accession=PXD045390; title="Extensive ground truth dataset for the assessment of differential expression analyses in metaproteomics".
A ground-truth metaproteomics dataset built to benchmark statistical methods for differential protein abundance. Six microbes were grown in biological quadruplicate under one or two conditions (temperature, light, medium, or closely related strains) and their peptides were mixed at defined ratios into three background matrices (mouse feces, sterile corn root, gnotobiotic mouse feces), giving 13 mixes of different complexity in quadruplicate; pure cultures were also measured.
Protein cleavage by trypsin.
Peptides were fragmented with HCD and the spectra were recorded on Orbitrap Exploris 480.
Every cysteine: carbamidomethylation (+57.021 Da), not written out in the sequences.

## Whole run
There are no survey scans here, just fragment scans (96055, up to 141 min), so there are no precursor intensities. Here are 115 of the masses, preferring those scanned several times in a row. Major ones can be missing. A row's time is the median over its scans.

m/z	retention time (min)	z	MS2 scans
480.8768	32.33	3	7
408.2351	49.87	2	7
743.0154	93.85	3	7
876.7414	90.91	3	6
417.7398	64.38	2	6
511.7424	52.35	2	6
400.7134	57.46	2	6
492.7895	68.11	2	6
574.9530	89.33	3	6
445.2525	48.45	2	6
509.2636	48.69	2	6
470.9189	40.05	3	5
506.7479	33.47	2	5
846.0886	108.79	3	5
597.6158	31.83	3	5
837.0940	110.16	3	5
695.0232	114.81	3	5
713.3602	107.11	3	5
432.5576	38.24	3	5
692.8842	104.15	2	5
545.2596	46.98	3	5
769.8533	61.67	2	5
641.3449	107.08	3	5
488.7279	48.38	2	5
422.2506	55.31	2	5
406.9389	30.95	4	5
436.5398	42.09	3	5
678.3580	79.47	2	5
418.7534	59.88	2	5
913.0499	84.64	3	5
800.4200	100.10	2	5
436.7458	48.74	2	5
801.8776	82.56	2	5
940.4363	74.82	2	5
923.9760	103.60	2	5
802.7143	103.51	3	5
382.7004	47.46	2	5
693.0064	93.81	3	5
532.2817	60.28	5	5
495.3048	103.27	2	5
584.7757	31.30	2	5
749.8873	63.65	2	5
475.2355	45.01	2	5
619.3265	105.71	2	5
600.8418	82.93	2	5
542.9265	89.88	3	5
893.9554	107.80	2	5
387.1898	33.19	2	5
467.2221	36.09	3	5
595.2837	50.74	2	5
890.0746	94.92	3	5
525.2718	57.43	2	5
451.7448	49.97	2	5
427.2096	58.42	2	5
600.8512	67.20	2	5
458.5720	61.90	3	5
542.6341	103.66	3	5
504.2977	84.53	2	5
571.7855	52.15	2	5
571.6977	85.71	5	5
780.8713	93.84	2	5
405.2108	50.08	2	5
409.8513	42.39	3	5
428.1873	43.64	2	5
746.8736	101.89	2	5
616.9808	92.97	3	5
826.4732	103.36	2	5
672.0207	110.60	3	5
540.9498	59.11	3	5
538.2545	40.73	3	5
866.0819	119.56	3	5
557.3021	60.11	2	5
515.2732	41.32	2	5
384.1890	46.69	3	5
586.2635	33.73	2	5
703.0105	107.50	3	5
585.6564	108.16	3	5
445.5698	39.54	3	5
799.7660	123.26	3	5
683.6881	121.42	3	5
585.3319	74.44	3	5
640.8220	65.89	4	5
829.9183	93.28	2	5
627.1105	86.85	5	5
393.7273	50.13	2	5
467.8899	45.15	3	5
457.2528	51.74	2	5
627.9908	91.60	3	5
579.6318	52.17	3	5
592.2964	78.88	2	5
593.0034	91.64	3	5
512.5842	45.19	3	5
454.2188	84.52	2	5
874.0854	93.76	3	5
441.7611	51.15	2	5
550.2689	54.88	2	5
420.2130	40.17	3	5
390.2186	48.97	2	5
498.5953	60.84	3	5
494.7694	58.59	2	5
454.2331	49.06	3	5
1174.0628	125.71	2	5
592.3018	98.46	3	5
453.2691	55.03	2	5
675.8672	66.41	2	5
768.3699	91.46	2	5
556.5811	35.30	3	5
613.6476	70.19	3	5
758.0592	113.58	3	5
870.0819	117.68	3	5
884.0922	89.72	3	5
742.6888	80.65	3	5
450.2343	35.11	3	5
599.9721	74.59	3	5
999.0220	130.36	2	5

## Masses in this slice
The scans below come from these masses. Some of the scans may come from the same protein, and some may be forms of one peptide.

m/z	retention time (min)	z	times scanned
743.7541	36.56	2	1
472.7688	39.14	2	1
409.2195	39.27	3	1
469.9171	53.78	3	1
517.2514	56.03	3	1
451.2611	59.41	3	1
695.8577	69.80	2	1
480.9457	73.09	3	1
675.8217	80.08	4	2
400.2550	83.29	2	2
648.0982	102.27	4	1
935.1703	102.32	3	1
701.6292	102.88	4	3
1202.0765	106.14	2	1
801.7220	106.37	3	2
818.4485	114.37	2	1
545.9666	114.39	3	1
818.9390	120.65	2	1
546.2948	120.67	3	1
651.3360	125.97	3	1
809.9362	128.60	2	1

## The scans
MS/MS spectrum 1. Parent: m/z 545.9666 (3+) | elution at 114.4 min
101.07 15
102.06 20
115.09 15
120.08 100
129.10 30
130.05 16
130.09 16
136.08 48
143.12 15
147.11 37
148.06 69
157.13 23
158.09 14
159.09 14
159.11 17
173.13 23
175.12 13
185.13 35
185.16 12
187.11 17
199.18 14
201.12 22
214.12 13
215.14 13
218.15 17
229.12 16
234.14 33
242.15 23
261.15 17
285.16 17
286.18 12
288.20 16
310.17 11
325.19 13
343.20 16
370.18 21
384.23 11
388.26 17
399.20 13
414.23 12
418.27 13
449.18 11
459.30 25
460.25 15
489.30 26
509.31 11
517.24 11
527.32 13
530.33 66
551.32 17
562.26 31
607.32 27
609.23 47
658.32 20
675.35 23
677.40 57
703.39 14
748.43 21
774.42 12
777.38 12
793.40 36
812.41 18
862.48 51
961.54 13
Candidate sequences: {"YNGNILVNAFAAGIAK": "99%"}
Peak identities:
mz,ion
120.08,immonium F
129.10,y1-H2O
130.09,y1-NH3
136.08,immonium Y
147.11,y1
201.12,y2-NH3
218.15,y2
242.15,AGI internal
285.16,GNI internal
388.26,y4
399.20,NGNI internal
449.18,b4
459.30,y5
530.33,y6
562.26,b5
658.32,b6-NH3
675.35,b6
677.40,y7
748.43,y8
774.42,b7
862.48,y9
961.54,y10

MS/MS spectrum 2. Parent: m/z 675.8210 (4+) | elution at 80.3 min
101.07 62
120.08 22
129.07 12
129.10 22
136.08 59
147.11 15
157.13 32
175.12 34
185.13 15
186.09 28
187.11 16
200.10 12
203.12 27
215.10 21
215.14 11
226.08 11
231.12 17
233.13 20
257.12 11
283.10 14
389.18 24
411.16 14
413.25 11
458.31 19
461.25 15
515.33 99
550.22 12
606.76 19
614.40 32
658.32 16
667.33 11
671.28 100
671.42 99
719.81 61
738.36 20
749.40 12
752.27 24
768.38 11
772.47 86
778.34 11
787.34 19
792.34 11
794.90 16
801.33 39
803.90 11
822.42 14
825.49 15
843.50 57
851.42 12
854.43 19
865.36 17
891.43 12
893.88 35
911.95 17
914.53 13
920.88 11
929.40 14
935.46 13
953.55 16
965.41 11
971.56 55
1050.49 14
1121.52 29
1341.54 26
Candidate sequences: {"M[+15.9949]ESHNHPSYIEPYQGAATGVGGILR": "90%"}
Peak identities:
mz,ion
101.07,immonium Q
129.07,GA internal
136.08,immonium Y
175.12,y1
186.09,QG internal
200.10,GAA internal
257.12,QGA internal
389.18,PYQ internal
413.25,y9-H2O²⁺
458.31,y4
515.33,y5
550.22,b9²⁺
606.76,b10²⁺
614.40,y6
671.28,b11²⁺
671.42,y7
719.81,b12²⁺
752.27,b6
772.47,y8
792.34,b13-H2O²⁺
801.33,b13²⁺
825.49,y9-H2O
843.50,y9
865.36,b14²⁺
893.88,b15²⁺
914.53,y10
920.88,b16-NH3²⁺
929.40,b16²⁺
953.55,y11-H2O
971.56,y11
1341.54,b11

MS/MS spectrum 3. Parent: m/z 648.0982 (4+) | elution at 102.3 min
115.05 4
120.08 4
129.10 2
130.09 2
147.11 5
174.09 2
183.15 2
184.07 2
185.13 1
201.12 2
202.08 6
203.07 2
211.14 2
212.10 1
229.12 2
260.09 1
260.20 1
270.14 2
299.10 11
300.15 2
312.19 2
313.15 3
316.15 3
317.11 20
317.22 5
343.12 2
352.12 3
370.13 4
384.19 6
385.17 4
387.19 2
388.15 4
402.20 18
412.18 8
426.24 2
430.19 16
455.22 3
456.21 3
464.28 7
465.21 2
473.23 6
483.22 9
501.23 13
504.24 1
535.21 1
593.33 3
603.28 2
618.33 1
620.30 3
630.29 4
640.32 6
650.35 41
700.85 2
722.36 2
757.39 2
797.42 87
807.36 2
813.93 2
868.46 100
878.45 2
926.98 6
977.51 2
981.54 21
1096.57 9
Candidate sequences: {"PNTIPITPELIASHGLKPDEYQR": "90%"}
Peak identities:
mz,ion
212.10,b2
313.15,b3
618.33,y16³⁺
700.85,y12²⁺
757.39,y13²⁺
807.36,y6
813.93,y14²⁺
878.45,y15²⁺
926.98,y16²⁺
977.51,y17²⁺

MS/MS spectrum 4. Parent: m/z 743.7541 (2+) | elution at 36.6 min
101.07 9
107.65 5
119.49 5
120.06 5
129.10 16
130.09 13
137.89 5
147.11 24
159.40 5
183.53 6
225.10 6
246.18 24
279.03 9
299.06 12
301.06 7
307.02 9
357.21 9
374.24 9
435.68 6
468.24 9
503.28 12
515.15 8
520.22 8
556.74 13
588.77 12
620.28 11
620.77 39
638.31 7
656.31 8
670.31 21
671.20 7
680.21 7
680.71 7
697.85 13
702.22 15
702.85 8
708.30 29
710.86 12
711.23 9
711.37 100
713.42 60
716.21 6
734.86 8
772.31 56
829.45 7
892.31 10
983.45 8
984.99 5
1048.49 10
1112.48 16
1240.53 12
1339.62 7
Candidate sequences: unknown
Some peaks fit a peptide that may have been co-isolated: M[+15.9949]RSEHDPIEQVK (2+), giving y1 147.11, y2 246.18, y3 374.24, y4 503.28, b4 520.22, y6 713.42, b6 772.31

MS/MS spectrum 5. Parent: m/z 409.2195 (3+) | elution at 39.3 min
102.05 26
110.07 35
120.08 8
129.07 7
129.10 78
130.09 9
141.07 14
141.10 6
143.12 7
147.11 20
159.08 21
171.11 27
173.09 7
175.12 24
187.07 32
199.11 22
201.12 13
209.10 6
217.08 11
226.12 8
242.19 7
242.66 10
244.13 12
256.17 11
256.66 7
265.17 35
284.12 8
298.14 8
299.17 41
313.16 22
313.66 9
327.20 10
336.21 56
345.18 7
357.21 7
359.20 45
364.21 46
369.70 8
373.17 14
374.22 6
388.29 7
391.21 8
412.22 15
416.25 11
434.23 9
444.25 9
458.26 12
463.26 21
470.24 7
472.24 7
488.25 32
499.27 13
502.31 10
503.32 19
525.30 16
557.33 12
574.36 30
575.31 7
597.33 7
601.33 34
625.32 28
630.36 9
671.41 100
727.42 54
Candidate sequences: {"ARYPHLEPSR": "99%"}
Peak identities:
mz,ion
102.05,immonium E
110.07,immonium H
175.12,y1
313.16,b5²⁺
359.20,y3
369.70,b6²⁺
391.21,b3
434.23,b7²⁺
470.24,y4-H2O
488.25,y4
601.33,y5
625.32,b5
Likely also present: IKDTVPADKLK (3+), giving y1 147.11, b2 242.19, b3 357.21, y3 388.29, b4 458.26, y4 503.32, b5 557.33, y5 574.36, y6 671.41

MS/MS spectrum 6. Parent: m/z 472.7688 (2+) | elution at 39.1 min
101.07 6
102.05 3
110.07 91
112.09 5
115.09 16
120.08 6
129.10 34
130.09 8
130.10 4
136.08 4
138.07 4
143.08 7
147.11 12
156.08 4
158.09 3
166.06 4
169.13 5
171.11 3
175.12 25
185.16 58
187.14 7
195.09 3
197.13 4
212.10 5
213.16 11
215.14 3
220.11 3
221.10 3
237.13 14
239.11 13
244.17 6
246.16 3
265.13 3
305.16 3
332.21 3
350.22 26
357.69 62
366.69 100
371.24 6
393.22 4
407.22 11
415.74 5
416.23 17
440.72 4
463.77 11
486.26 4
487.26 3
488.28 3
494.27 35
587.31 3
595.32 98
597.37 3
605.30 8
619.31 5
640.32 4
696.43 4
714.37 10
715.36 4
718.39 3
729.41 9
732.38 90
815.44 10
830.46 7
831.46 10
Candidate sequences: {"IVHTTAFR": "99%"}
Peak identities:
mz,ion
110.07,immonium H
112.09,immonium R-NH3
120.08,immonium F
158.09,y1-NH3
175.12,y1
185.16,a2
213.16,b2
221.10,HT-H2O internal
237.13,VH internal
239.11,HT internal
305.16,y2-NH3
332.21,b3-H2O
350.22,b3
357.69,y6-H2O²⁺
366.69,y6²⁺
393.22,y3
407.22,y7-H2O²⁺
416.23,y7²⁺
463.77,p-H2O²⁺
494.27,y4
595.32,y5
714.37,y6-H2O
732.38,y6

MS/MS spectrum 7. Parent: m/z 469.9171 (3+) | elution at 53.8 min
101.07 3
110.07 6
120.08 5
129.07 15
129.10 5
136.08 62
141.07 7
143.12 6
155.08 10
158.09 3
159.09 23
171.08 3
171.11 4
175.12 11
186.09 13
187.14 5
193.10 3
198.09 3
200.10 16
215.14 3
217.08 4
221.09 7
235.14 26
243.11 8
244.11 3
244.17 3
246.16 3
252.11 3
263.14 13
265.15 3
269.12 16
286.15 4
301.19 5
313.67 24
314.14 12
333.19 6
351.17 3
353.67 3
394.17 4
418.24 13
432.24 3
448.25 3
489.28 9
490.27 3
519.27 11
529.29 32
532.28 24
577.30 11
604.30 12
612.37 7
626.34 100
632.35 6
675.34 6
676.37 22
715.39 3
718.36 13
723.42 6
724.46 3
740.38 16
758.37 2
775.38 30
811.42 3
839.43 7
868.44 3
Candidate sequences: {"HNGPLLTADGVGTR": "90%"}
Peak identities:
mz,ion
110.07,immonium H
158.09,y1-NH3
175.12,y1
252.11,b2
333.19,y3
489.28,y5
519.27,b5
604.30,y6
632.35,b6
675.34,y7
715.39,b7-H2O
Likely also present: AGANPPWAR (2+), giving b2 129.07, b3 200.10, y2 246.16, y4 529.29, y5 626.34, y6 740.38, y7 811.42, y8 868.44

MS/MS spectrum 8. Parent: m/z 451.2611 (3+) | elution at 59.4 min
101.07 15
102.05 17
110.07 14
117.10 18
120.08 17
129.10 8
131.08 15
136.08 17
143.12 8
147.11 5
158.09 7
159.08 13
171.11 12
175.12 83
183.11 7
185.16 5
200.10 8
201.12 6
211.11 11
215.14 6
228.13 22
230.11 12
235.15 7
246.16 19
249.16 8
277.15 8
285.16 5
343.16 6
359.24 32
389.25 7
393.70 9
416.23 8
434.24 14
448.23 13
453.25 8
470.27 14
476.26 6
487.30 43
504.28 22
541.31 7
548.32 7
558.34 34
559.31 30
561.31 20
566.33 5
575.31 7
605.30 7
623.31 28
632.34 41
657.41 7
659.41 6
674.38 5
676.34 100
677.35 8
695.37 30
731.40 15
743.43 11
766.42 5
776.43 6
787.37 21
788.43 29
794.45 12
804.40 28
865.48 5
Candidate sequences: {"LTHTIEVAQIAR": "99%"}
Peak identities:
mz,ion
101.07,immonium Q
102.05,immonium E
110.07,immonium H
158.09,y1-NH3
175.12,y1
215.14,b2
246.16,y2
359.24,y3
453.25,b4
470.27,y4-NH3
487.30,y4
541.31,y5-NH3
548.32,b5-H2O
558.34,y5
566.33,b5
657.41,y6
677.35,b6-H2O
695.37,b6
776.43,b7-H2O
794.45,b7
865.48,b8
Likely also present: VQDLSWR (2+), giving b2 228.13, b3 343.16, y3 448.23, y4 561.31, y5 676.34, y6 804.40

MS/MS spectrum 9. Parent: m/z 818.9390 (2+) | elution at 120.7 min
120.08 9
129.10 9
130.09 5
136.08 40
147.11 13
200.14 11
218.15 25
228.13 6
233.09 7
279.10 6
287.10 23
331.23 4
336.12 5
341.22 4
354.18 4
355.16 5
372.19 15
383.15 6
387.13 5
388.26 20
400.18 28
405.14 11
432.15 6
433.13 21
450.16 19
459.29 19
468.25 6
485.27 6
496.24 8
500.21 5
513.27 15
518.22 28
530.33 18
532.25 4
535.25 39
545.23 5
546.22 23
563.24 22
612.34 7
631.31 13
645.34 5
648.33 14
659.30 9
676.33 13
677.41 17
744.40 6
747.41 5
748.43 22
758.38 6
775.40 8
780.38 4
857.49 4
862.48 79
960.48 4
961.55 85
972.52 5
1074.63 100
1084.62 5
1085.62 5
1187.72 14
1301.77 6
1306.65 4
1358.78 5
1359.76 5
Against scan 1, the neutral mass is about 0.99 Da heavier. Shared peaks include that scan's y1, y2, y4, y5, y6, y8, y9 and y10. Moved by the same mass: scan 1's b4 to 450.16, b5 to 563.24, b6 to 676.33, b7 to 775.40.
Candidate sequences: {"YN[+0.9840]GNILVNAFAAGIAK": "98%"}
Peak identities:
mz,ion
120.08,immonium F
129.10,y1-H2O
130.09,y1-NH3
136.08,immonium Y
147.11,y1
200.14,y2-H2O
218.15,y2
228.13,NI internal
279.10,b2
287.10,N[+0.9840]GN internal
331.23,y3
336.12,b3
341.22,NIL internal
388.26,y4
400.18,N[+0.9840]GNI internal
432.15,b4-H2O
433.13,b4-NH3
450.16,b4
459.29,y5
530.33,y6
535.25,a5
545.23,b5-H2O
546.22,b5-NH3
563.24,b5
648.33,a6
659.30,b6-NH3
676.33,b6
747.41,a7
748.43,y8
775.40,b7
862.48,y9
960.48,b9
961.55,y10
1074.63,y11
1187.72,y12
1301.77,y13
1306.65,b13
1358.78,y14

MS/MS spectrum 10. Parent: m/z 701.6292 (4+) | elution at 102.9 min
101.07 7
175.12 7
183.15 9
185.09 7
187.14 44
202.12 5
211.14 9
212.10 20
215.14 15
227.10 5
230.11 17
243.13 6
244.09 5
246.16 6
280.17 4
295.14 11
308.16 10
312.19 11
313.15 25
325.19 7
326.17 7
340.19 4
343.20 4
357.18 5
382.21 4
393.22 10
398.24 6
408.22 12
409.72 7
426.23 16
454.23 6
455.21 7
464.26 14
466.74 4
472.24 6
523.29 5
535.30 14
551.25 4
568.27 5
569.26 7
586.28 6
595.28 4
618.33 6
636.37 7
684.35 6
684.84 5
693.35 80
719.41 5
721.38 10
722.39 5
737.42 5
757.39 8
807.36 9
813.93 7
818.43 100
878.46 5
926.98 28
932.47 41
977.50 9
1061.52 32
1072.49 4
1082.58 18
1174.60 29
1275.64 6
Against scan 3, this peptide measures about 214.12 Da heavier. Recurring here: that scan's y6, y13²⁺, y14²⁺, y15²⁺, y16²⁺, y16³⁺ and y17²⁺. Shifted by that mass: scan 3's b2 to 426.23 (b4 here).
Candidate sequences: {"TIPNTIPITPELIASHGLKPDEYQR": "99%"}
Peak identities:
mz,ion
101.07,immonium Q
175.12,y1
187.14,a2
215.14,b2
295.14,PNT-H2O internal
312.19,b3
313.15,PNT internal
325.19,IPN internal
340.19,PEL internal
398.24,a4
408.22,b4-H2O
426.23,b4
523.29,PNTIP internal
595.28,y4
618.33,y16³⁺
636.37,PNTIPI internal
719.41,b7-H2O
737.42,b7
757.39,y13²⁺
807.36,y6
813.93,y14²⁺
878.46,y15²⁺
926.98,y16²⁺
977.50,y17²⁺
1082.58,y19²⁺
Likely also present: QTLENPWAAFAR (2+), giving b2 230.11, y2 246.16, b3 343.20, y3 393.22, y4 464.26, b4 472.24, y5 535.30, b5 586.28, y6 721.38, y7 818.43, y8 932.47, y9 1061.52, y10 1174.60, y11 1275.64

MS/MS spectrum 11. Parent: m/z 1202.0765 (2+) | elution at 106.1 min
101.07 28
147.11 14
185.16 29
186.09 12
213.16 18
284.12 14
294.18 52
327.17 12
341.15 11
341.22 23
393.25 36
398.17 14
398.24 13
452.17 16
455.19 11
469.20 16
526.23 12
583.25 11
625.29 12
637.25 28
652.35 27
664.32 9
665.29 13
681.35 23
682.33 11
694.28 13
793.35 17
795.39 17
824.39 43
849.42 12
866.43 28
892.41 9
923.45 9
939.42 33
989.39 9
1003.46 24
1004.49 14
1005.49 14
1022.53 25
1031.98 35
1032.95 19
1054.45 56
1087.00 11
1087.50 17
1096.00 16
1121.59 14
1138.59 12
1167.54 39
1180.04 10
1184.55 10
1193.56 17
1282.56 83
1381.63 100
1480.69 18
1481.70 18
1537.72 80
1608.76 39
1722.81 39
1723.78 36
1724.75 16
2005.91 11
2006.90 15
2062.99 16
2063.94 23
Candidate sequences: {"VIQGPGENAGVVDIDDGDCVVFK": "99%"}
Peak identities:
mz,ion
101.07,immonium Q
147.11,y1
185.16,a2
186.09,QG internal
213.16,b2
284.12,PGE internal
294.18,y2
341.15,GPGE internal
341.22,b3
393.25,y3
398.17,PGEN internal
398.24,b4
469.20,PGENA internal
526.23,PGENAG internal
652.35,y5
664.32,b7-NH3
681.35,b7
795.39,b8
824.39,y7
849.42,b9-NH3
866.43,b9
923.45,b10
939.42,y8
1003.46,y19²⁺
1005.49,b11-NH3
1022.53,b11
1031.98,y20²⁺
1054.45,y9
1087.00,y21-H2O²⁺
1087.50,y21-NH3²⁺
1096.00,y21²⁺
1121.59,b12
1167.54,y10
1193.56,p-NH3²⁺
1282.56,y11
1381.63,y12
1480.69,y13
1481.70,y13 iso1
1537.72,y14
1608.76,y15
1722.81,y16
2005.91,y19
2006.90,y19 iso1

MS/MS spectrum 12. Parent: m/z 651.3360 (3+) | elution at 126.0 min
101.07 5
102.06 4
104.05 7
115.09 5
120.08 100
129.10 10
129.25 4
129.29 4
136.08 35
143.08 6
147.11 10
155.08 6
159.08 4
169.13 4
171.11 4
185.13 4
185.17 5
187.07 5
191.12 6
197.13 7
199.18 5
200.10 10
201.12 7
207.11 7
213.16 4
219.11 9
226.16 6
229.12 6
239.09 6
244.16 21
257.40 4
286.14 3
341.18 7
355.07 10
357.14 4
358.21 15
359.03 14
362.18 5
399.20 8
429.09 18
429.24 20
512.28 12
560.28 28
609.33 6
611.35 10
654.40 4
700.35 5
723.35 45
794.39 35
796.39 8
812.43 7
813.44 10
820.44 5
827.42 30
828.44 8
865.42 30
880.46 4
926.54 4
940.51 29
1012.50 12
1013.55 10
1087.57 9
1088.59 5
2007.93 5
Candidate sequences: {"AGAAQIVTDLFAAYMANPK": "99%"}
Peak identities:
mz,ion
101.07,a2
104.05,immonium M
115.09,AA-CO internal
120.08,immonium F
129.10,y1-H2O
136.08,immonium Y
143.08,AA internal
147.11,y1
185.17,IV-CO internal
191.12,FA-CO internal
200.10,b3
201.12,VT internal
213.16,IV internal
219.11,FA internal
226.16,y2-H2O
229.12,DL internal
244.16,y2
341.18,y3-NH3
358.21,y3
362.18,y6²⁺
399.20,b5
429.24,y4
512.28,b6
560.28,y5
611.35,b7
723.35,y6
794.39,y7
827.42,b9
865.42,y8
940.51,b10
1012.50,y9
1087.57,b11

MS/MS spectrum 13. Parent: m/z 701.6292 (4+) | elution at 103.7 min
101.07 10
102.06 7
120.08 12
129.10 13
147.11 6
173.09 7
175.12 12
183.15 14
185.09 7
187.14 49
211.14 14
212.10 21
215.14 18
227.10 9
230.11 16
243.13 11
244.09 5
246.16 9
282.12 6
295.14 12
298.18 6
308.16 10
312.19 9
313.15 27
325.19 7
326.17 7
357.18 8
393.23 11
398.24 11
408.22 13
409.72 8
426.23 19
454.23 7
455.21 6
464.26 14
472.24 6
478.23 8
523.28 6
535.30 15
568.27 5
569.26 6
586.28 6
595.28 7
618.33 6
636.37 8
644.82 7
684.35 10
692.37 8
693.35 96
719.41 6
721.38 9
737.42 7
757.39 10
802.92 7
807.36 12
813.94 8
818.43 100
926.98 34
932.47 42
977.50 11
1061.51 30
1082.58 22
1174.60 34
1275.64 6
The same precursor as scan 10. Recurring here: that scan's y1, y4, y6, y13²⁺, y14²⁺, y16²⁺, y17²⁺ and y19²⁺.
Candidate sequences: {"TIPNTIPITPELIASHGLKPDEYQR": "99%"}
Peak identities:
mz,ion
101.07,immonium Q
102.06,immonium E
175.12,y1
187.14,a2
215.14,b2
295.14,PNT-H2O internal
312.19,b3
313.15,PNT internal
325.19,IPN internal
398.24,a4
408.22,b4-H2O
426.23,b4
595.28,y4
636.37,PNTIPI internal
719.41,b7-H2O
737.42,b7
757.39,y13²⁺
807.36,y6
813.94,y14²⁺
926.98,y16²⁺
977.50,y17²⁺
1082.58,y19²⁺
Likely also present: QTLENPWAAFAR (2+), giving b2 230.11, y2 246.16, y3 393.23, y4 464.26, b4 472.24, y5 535.30, b5 586.28, y6 721.38, y7 818.43, y8 932.47, y9 1061.51, y10 1174.60, y11 1275.64

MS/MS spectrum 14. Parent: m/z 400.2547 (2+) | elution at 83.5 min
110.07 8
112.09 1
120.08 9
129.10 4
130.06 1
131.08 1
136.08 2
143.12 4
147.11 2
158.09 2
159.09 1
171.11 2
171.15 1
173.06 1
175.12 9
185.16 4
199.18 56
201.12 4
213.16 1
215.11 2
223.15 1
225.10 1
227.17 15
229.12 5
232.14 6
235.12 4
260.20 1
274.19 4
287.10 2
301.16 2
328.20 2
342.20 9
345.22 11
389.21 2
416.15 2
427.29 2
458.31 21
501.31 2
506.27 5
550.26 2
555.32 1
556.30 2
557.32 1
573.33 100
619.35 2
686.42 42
Candidate sequences: {"ILDLIGR": "95%"}
Peak identities:
mz,ion
112.09,immonium R-NH3
143.12,IG-CO internal
158.09,y1-NH3
171.11,IG internal
175.12,y1
199.18,a2
201.12,LD-CO internal
215.11,y2-NH3
227.17,b2
229.12,LD internal
232.14,y2
328.20,y3-NH3
342.20,b3
345.22,y3
458.31,y4
555.32,y5-H2O
556.30,y5-NH3
573.33,y5
686.42,y6

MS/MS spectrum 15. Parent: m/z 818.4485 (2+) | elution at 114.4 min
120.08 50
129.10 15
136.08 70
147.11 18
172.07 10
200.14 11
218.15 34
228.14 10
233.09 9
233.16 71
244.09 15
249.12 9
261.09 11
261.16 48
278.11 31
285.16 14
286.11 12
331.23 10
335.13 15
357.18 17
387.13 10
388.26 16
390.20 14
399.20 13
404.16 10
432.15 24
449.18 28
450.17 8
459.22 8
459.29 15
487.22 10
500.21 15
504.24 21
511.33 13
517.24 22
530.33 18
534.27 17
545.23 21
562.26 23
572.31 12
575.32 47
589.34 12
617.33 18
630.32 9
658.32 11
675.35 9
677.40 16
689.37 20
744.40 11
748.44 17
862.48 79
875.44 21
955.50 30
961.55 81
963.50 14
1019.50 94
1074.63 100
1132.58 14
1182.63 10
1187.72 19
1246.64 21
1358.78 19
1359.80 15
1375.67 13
Same neutral mass as scan 1, in a different charge state and at about the same time. The peaks in common include scan 1's y2, y4, y5, y6, y7, y8, y9 and y10.
Candidate sequences: {"YNGNILVNAFAAGIAK": "99%"}
Peak identities:
mz,ion
120.08,immonium F
129.10,y1-H2O
136.08,immonium Y
147.11,y1
172.07,NG internal
200.14,y2-H2O
218.15,y2
228.14,NI internal
261.09,b2-NH3
278.11,b2
285.16,GNI internal
286.11,NGN internal
331.23,y3
335.13,b3
388.26,y4
399.20,NGNI internal
432.15,b4-NH3
449.18,b4
459.29,y5
530.33,y6
534.27,a5
545.23,b5-NH3
562.26,b5
658.32,b6-NH3
675.35,b6
677.40,y7
748.44,y8
862.48,y9
961.55,y10
1074.63,y11
1187.72,y12
1358.78,y14
Likely also present: FLENLGSWNPM[+15.9949]LAK (2+), giving b2 261.16, b3 390.20, b4 504.24, y5 575.32, b5 617.33, y6 689.37, y7 875.44, y9 1019.50, y10 1132.58, y12 1375.67

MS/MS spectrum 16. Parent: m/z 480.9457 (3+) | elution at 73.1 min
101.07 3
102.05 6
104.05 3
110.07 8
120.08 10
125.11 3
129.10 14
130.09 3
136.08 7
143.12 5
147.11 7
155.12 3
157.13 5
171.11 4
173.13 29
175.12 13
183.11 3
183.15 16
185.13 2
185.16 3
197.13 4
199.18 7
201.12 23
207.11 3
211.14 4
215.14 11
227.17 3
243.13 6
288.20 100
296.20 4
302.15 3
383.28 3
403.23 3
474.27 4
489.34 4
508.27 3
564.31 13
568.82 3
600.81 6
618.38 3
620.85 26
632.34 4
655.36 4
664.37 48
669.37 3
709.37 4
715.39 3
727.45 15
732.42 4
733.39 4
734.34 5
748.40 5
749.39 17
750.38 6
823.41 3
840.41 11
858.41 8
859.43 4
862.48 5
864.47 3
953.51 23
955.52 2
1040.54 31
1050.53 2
Candidate sequences: {"LSLLRPESAADIR": "99%"}
Peak identities:
mz,ion
102.05,immonium E
173.13,a2
175.12,y1
183.11,b2-H2O
199.18,LL-CO internal
201.12,b2
227.17,LL internal
288.20,y2
296.20,b3-H2O
383.28,LLR internal
403.23,y3
474.27,y4
564.31,y10²⁺
620.85,y11²⁺
632.34,y6
655.36,y12-H2O²⁺
664.37,y12²⁺
840.41,y8-H2O

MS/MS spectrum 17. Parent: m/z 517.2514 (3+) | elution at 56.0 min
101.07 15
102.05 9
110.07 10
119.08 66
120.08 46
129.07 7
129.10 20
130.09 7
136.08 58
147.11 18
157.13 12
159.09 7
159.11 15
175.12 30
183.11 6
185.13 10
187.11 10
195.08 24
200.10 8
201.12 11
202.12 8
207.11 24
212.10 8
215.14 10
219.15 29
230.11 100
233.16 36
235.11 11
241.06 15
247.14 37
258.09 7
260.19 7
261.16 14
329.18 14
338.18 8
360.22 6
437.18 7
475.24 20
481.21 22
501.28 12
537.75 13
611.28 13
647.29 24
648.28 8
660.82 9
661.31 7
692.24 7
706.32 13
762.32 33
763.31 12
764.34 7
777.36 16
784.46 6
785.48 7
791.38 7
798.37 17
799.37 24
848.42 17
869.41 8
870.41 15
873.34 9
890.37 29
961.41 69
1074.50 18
Candidate sequences: {"TQVFIAQDGDHYR": "99%"}
Peak identities:
mz,ion
101.07,immonium Q
110.07,immonium H
120.08,immonium F
136.08,immonium Y
157.13,IA-CO internal
175.12,y1
185.13,IA internal
200.10,AQ internal
202.12,a2
212.10,b2-H2O
219.15,VF-CO internal
230.11,b2
233.16,FI-CO internal
247.14,VF internal
261.16,FI internal
329.18,b3
338.18,y2
437.18,y7-NH3²⁺
475.24,y3
481.21,y8²⁺
537.75,y9²⁺
611.28,y10²⁺
647.29,y5
660.82,y11²⁺
762.32,y6
873.34,y7-NH3
890.37,y7
961.41,y8
1074.50,y9

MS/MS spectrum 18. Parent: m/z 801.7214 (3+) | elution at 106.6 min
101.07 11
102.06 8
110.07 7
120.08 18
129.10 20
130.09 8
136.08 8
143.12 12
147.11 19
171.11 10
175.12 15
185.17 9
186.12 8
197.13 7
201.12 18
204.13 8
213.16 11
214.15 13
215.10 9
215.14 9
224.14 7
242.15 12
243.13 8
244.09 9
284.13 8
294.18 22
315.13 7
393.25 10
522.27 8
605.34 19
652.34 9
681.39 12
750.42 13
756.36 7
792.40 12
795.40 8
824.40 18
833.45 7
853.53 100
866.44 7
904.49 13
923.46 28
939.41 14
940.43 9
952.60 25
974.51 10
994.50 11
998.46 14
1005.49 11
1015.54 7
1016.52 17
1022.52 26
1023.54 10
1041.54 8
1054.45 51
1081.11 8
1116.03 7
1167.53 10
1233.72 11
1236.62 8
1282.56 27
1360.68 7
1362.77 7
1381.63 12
The same neutral mass as scan 11, in a different charge state and at about the same time. Recurring here: that scan's y3, y5, y7, y8, y9, y10, y11 and y12.
Candidate sequences: {"VIQGPGENAGVVDIDDGDCVVFK": "99%"}
Peak identities:
mz,ion
101.07,immonium Q
102.06,immonium E
120.08,immonium F
129.10,y1-H2O
130.09,y1-NH3
147.11,y1
185.17,a2
197.13,y3²⁺
213.16,b2
284.13,PGE internal
294.18,y2
315.13,ENA internal
393.25,y3
652.34,y5
795.40,b8
824.40,y7
866.44,b9
923.46,b10
939.41,y8
1005.49,b11-NH3
1022.52,b11
1054.45,y9
1167.53,y10
1236.62,b13
1282.56,y11
1381.63,y12

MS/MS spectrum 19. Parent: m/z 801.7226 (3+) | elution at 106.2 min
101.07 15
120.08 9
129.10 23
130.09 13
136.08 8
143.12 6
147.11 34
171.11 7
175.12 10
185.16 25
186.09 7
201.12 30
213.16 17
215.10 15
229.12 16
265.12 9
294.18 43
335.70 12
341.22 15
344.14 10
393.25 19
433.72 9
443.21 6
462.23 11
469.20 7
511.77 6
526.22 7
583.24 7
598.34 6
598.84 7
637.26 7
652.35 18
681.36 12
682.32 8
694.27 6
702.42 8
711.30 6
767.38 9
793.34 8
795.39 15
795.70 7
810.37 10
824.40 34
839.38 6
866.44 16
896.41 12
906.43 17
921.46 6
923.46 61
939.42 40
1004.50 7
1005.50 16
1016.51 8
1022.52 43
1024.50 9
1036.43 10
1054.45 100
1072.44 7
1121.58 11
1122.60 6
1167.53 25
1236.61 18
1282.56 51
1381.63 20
The same precursor as scan 18 and at about the same time. Shared peaks include scan 18's y3, y5, y7, y8, y9, y10, y11 and y12.
Candidate sequences: {"VIQGPGENAGVVDIDDGDCVVFK": "99%"}
Peak identities:
mz,ion
101.07,immonium Q
120.08,immonium F
129.10,y1-H2O
130.09,y1-NH3
147.11,y1
185.16,a2
186.09,QG internal
201.12,DI-CO internal
213.16,b2
215.10,VD internal
229.12,DI internal
294.18,y2
341.22,b3
344.14,DID internal
393.25,y3
443.21,VDID internal
469.20,PGENA internal
526.22,PGENAG internal
652.35,y5
681.36,b7
767.38,y6
795.39,b8
824.40,y7
866.44,b9
906.43,b10-NH3
923.46,b10
939.42,y8
1005.50,b11-NH3
1022.52,b11
1036.43,y9-H2O
1054.45,y9
1167.53,y10
1236.61,b13
1282.56,y11
1381.63,y12

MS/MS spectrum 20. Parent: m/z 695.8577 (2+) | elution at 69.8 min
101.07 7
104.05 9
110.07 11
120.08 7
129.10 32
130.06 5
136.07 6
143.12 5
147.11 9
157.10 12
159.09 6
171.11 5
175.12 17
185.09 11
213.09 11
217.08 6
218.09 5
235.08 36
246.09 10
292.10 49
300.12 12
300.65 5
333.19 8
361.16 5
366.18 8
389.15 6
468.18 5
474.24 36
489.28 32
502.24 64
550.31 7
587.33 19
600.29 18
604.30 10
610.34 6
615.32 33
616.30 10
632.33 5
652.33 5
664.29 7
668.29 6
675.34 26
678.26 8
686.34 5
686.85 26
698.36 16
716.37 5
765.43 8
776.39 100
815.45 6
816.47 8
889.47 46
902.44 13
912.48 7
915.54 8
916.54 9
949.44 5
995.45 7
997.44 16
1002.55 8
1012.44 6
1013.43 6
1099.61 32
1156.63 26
Compared with scan 7, the neutral mass is about 17.03 Da lighter. Recurring here: that scan's y1, y3, y5, y6 and y7. Moved by the same mass: scan 7's b2 to 235.08, b5 to 502.24, b6 to 615.32.
Candidate sequences: {"HN[-17.0265]GPLLTADGVGTR": "75%"}
Peak identities:
mz,ion
110.07,immonium H
129.10,GV-CO internal
157.10,GV internal
175.12,y1
235.08,b2
292.10,b3
333.19,y3
361.16,a4
389.15,b4
474.24,a5
489.28,y5
502.24,b5
550.31,y11²⁺
587.33,a6
600.29,b13-NH3²⁺
604.30,y6
615.32,b6
675.34,y7
686.85,p-H2O²⁺
698.36,b7-H2O
716.37,b7
776.39,y8
889.47,y9
902.44,b9
1002.55,y10
1099.61,y11
1156.63,y12

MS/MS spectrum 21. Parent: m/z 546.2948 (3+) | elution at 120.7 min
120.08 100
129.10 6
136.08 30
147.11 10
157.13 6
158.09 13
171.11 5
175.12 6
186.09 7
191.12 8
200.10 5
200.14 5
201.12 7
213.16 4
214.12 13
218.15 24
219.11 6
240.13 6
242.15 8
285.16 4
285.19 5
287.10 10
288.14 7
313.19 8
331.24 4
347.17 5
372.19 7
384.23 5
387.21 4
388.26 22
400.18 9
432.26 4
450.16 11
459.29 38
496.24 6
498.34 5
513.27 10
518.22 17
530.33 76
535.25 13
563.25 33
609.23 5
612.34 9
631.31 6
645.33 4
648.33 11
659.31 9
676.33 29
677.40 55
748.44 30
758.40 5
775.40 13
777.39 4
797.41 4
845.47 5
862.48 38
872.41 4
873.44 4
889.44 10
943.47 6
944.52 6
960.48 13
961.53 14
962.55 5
The same neutral mass as scan 9, at another charge and at about the same time. Recurring here: scan 9's y1, y2, y3, y4, y5, y6, y8 and y9.
Candidate sequences: {"YN[+0.9840]GNILVNAFAAGIAK": "90%", "YNGN[+0.9840]ILVNAFAAGIAK": "5%"}
Localization is not certain.
Peak identities for the first candidate:
mz,ion
120.08,immonium F
129.10,y1-H2O
136.08,immonium Y
147.11,y1
158.09,NA-CO internal
171.11,GI internal
186.09,NA internal
191.12,AF-CO internal
200.10,AAG internal
200.14,y2-H2O
201.12,y2-NH3
213.16,LV internal
214.12,VN internal
218.15,y2
219.11,AF internal
242.15,AGI internal
285.16,GNI internal
287.10,N[+0.9840]GN internal
313.19,AAGI internal
331.24,y3
347.17,FAAG internal
388.26,y4
400.18,N[+0.9840]GNI internal
450.16,b4
459.29,y5
530.33,y6
535.25,a5
563.25,b5
648.33,a6
659.31,b6-NH3
676.33,b6
677.40,y7
748.44,y8
775.40,b7
862.48,y9
872.41,b8-NH3
889.44,b8
944.52,y10-NH3
960.48,b9

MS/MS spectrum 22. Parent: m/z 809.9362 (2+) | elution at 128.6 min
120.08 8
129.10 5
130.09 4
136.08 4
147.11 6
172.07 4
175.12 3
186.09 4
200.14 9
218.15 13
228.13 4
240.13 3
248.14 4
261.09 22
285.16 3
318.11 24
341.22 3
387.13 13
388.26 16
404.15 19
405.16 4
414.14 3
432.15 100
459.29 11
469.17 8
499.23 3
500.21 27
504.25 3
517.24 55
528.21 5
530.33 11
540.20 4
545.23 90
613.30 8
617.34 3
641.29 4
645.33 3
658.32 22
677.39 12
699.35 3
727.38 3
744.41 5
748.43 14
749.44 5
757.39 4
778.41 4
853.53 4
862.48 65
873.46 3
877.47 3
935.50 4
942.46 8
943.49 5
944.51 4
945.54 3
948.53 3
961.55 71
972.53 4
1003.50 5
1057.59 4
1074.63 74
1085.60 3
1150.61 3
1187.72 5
Relative to scan 1, the neutral mass is about 17.02 Da lighter. Recurring here: that scan's y2, y4, y5, y6, y7, y8, y9 and y10. Moved by the same mass: that scan's b4 to 432.15, b5 to 545.23, b6 to 658.32, b7 to 757.39.
Candidate sequences: {"YN[-17.0265]GNILVNAFAAGIAK": "70%"}
Peak identities:
mz,ion
120.08,immonium F
129.10,y1-H2O
130.09,y1-NH3
136.08,immonium Y
147.11,y1
172.07,GN internal
186.09,NA internal
200.14,y2-H2O
218.15,y2
228.13,NI internal
261.09,b2
285.16,GNI internal
318.11,b3
341.22,NIL internal
388.26,y4
404.15,a4
414.14,b4-H2O
432.15,b4
459.29,y5
517.24,a5
528.21,b5-NH3
530.33,y6
545.23,b5
641.29,b6-NH3
658.32,b6
677.39,y7
748.43,y8
757.39,b7
862.48,y9
942.46,b9
944.51,y10-NH3
961.55,y10
1057.59,y11-NH3
1074.63,y11
1187.72,y12

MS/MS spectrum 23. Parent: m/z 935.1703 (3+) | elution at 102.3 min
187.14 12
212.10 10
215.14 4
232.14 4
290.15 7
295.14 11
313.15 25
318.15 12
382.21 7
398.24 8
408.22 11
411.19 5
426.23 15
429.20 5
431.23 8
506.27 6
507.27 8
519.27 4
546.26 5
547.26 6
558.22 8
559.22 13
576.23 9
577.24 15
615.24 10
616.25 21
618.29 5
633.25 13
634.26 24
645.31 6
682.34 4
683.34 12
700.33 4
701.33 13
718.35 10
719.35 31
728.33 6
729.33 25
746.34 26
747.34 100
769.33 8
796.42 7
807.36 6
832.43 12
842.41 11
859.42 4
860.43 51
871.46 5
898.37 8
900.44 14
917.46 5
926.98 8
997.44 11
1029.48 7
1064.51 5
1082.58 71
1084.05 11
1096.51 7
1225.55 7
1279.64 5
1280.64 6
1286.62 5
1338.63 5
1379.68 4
Same neutral mass as scan 10, in a different charge state. The peaks in common include scan 10's b2, b4, y6, y16²⁺ and y19²⁺.
Candidate sequences: {"TIPNTIPITPELIASHGLKPDEYQR": "60%"}
Peak identities:
mz,ion
187.14,a2
215.14,b2
398.24,a4
408.22,b4-H2O
426.23,b4
807.36,y6
917.46,y7-H2O
926.98,y16²⁺
1082.58,y19²⁺

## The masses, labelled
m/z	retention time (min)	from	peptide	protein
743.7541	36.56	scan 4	not assigned	-
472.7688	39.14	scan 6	IVHTTAFR	RL2040 (or a close relative)
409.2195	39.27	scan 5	ARYPHLEPSR	RL2040 (or a close relative)
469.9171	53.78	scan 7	HNGPLLTADGVGTR	RL2040
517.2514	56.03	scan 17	TQVFIAQDGDHYR	RL2040 (or a close relative)
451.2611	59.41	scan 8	LTHTIEVAQIAR	RL2040 (or a close relative)
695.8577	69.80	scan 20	HN[-17.0265]GPLLTADGVGTR (uncertain)	RL2040, if the peptide is right
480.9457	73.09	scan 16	LSLLRPESAADIR	RL2040 (or a close relative)
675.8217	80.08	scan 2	M[+15.9949]ESHNHPSYIEPYQGAATGVGGILR	purL
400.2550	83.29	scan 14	ILDLIGR	purL
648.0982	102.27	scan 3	PNTIPITPELIASHGLKPDEYQR	purL
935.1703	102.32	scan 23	TIPNTIPITPELIASHGLKPDEYQR (uncertain)	purL, if the peptide is right
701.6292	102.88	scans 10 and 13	TIPNTIPITPELIASHGLKPDEYQR	purL
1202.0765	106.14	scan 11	VIQGPGENAGVVDIDDGDCVVFK	purL
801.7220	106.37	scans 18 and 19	VIQGPGENAGVVDIDDGDCVVFK	purL
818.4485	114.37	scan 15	YNGNILVNAFAAGIAK	purL
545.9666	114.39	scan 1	YNGNILVNAFAAGIAK	purL
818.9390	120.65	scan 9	YN[+0.9840]GNILVNAFAAGIAK	purL
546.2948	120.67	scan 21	YN[+0.9840]GNILVNAFAAGIAK (site uncertain)	purL
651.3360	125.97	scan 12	AGAAQIVTDLFAAYMANPK	RL2040 (or a close relative)
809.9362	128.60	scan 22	YN[-17.0265]GNILVNAFAAGIAK (uncertain)	purL, if the peptide is right

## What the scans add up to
- Scans 1, 2, 3, 9, 10, 11, 13, 14, 15, 18, 19 and 21: 6 peptides of Phosphoribosylformylglycinamidine synthase subunit PurL (purL, Q1MG23, Rhizobium johnstonii). These scans cover residues 2-33, 70-117 and 176-191 of its 744 residues. Scans 22 and 23 may belong here too.
- Scans 5, 6, 7, 8, 12, 16 and 17: 7 peptides of Deoxyguanosinetriphosphate triphosphohydrolase-like protein (RL2040, Q1MHN1, Rhizobium johnstonii). These scans cover residues 48-55, 61-73, 76-87, 168-181, 252-261, 286-298 and 337-355 of its 405 residues. 6 of the peptides could also come from a close relative. Scan 20 may belong here too.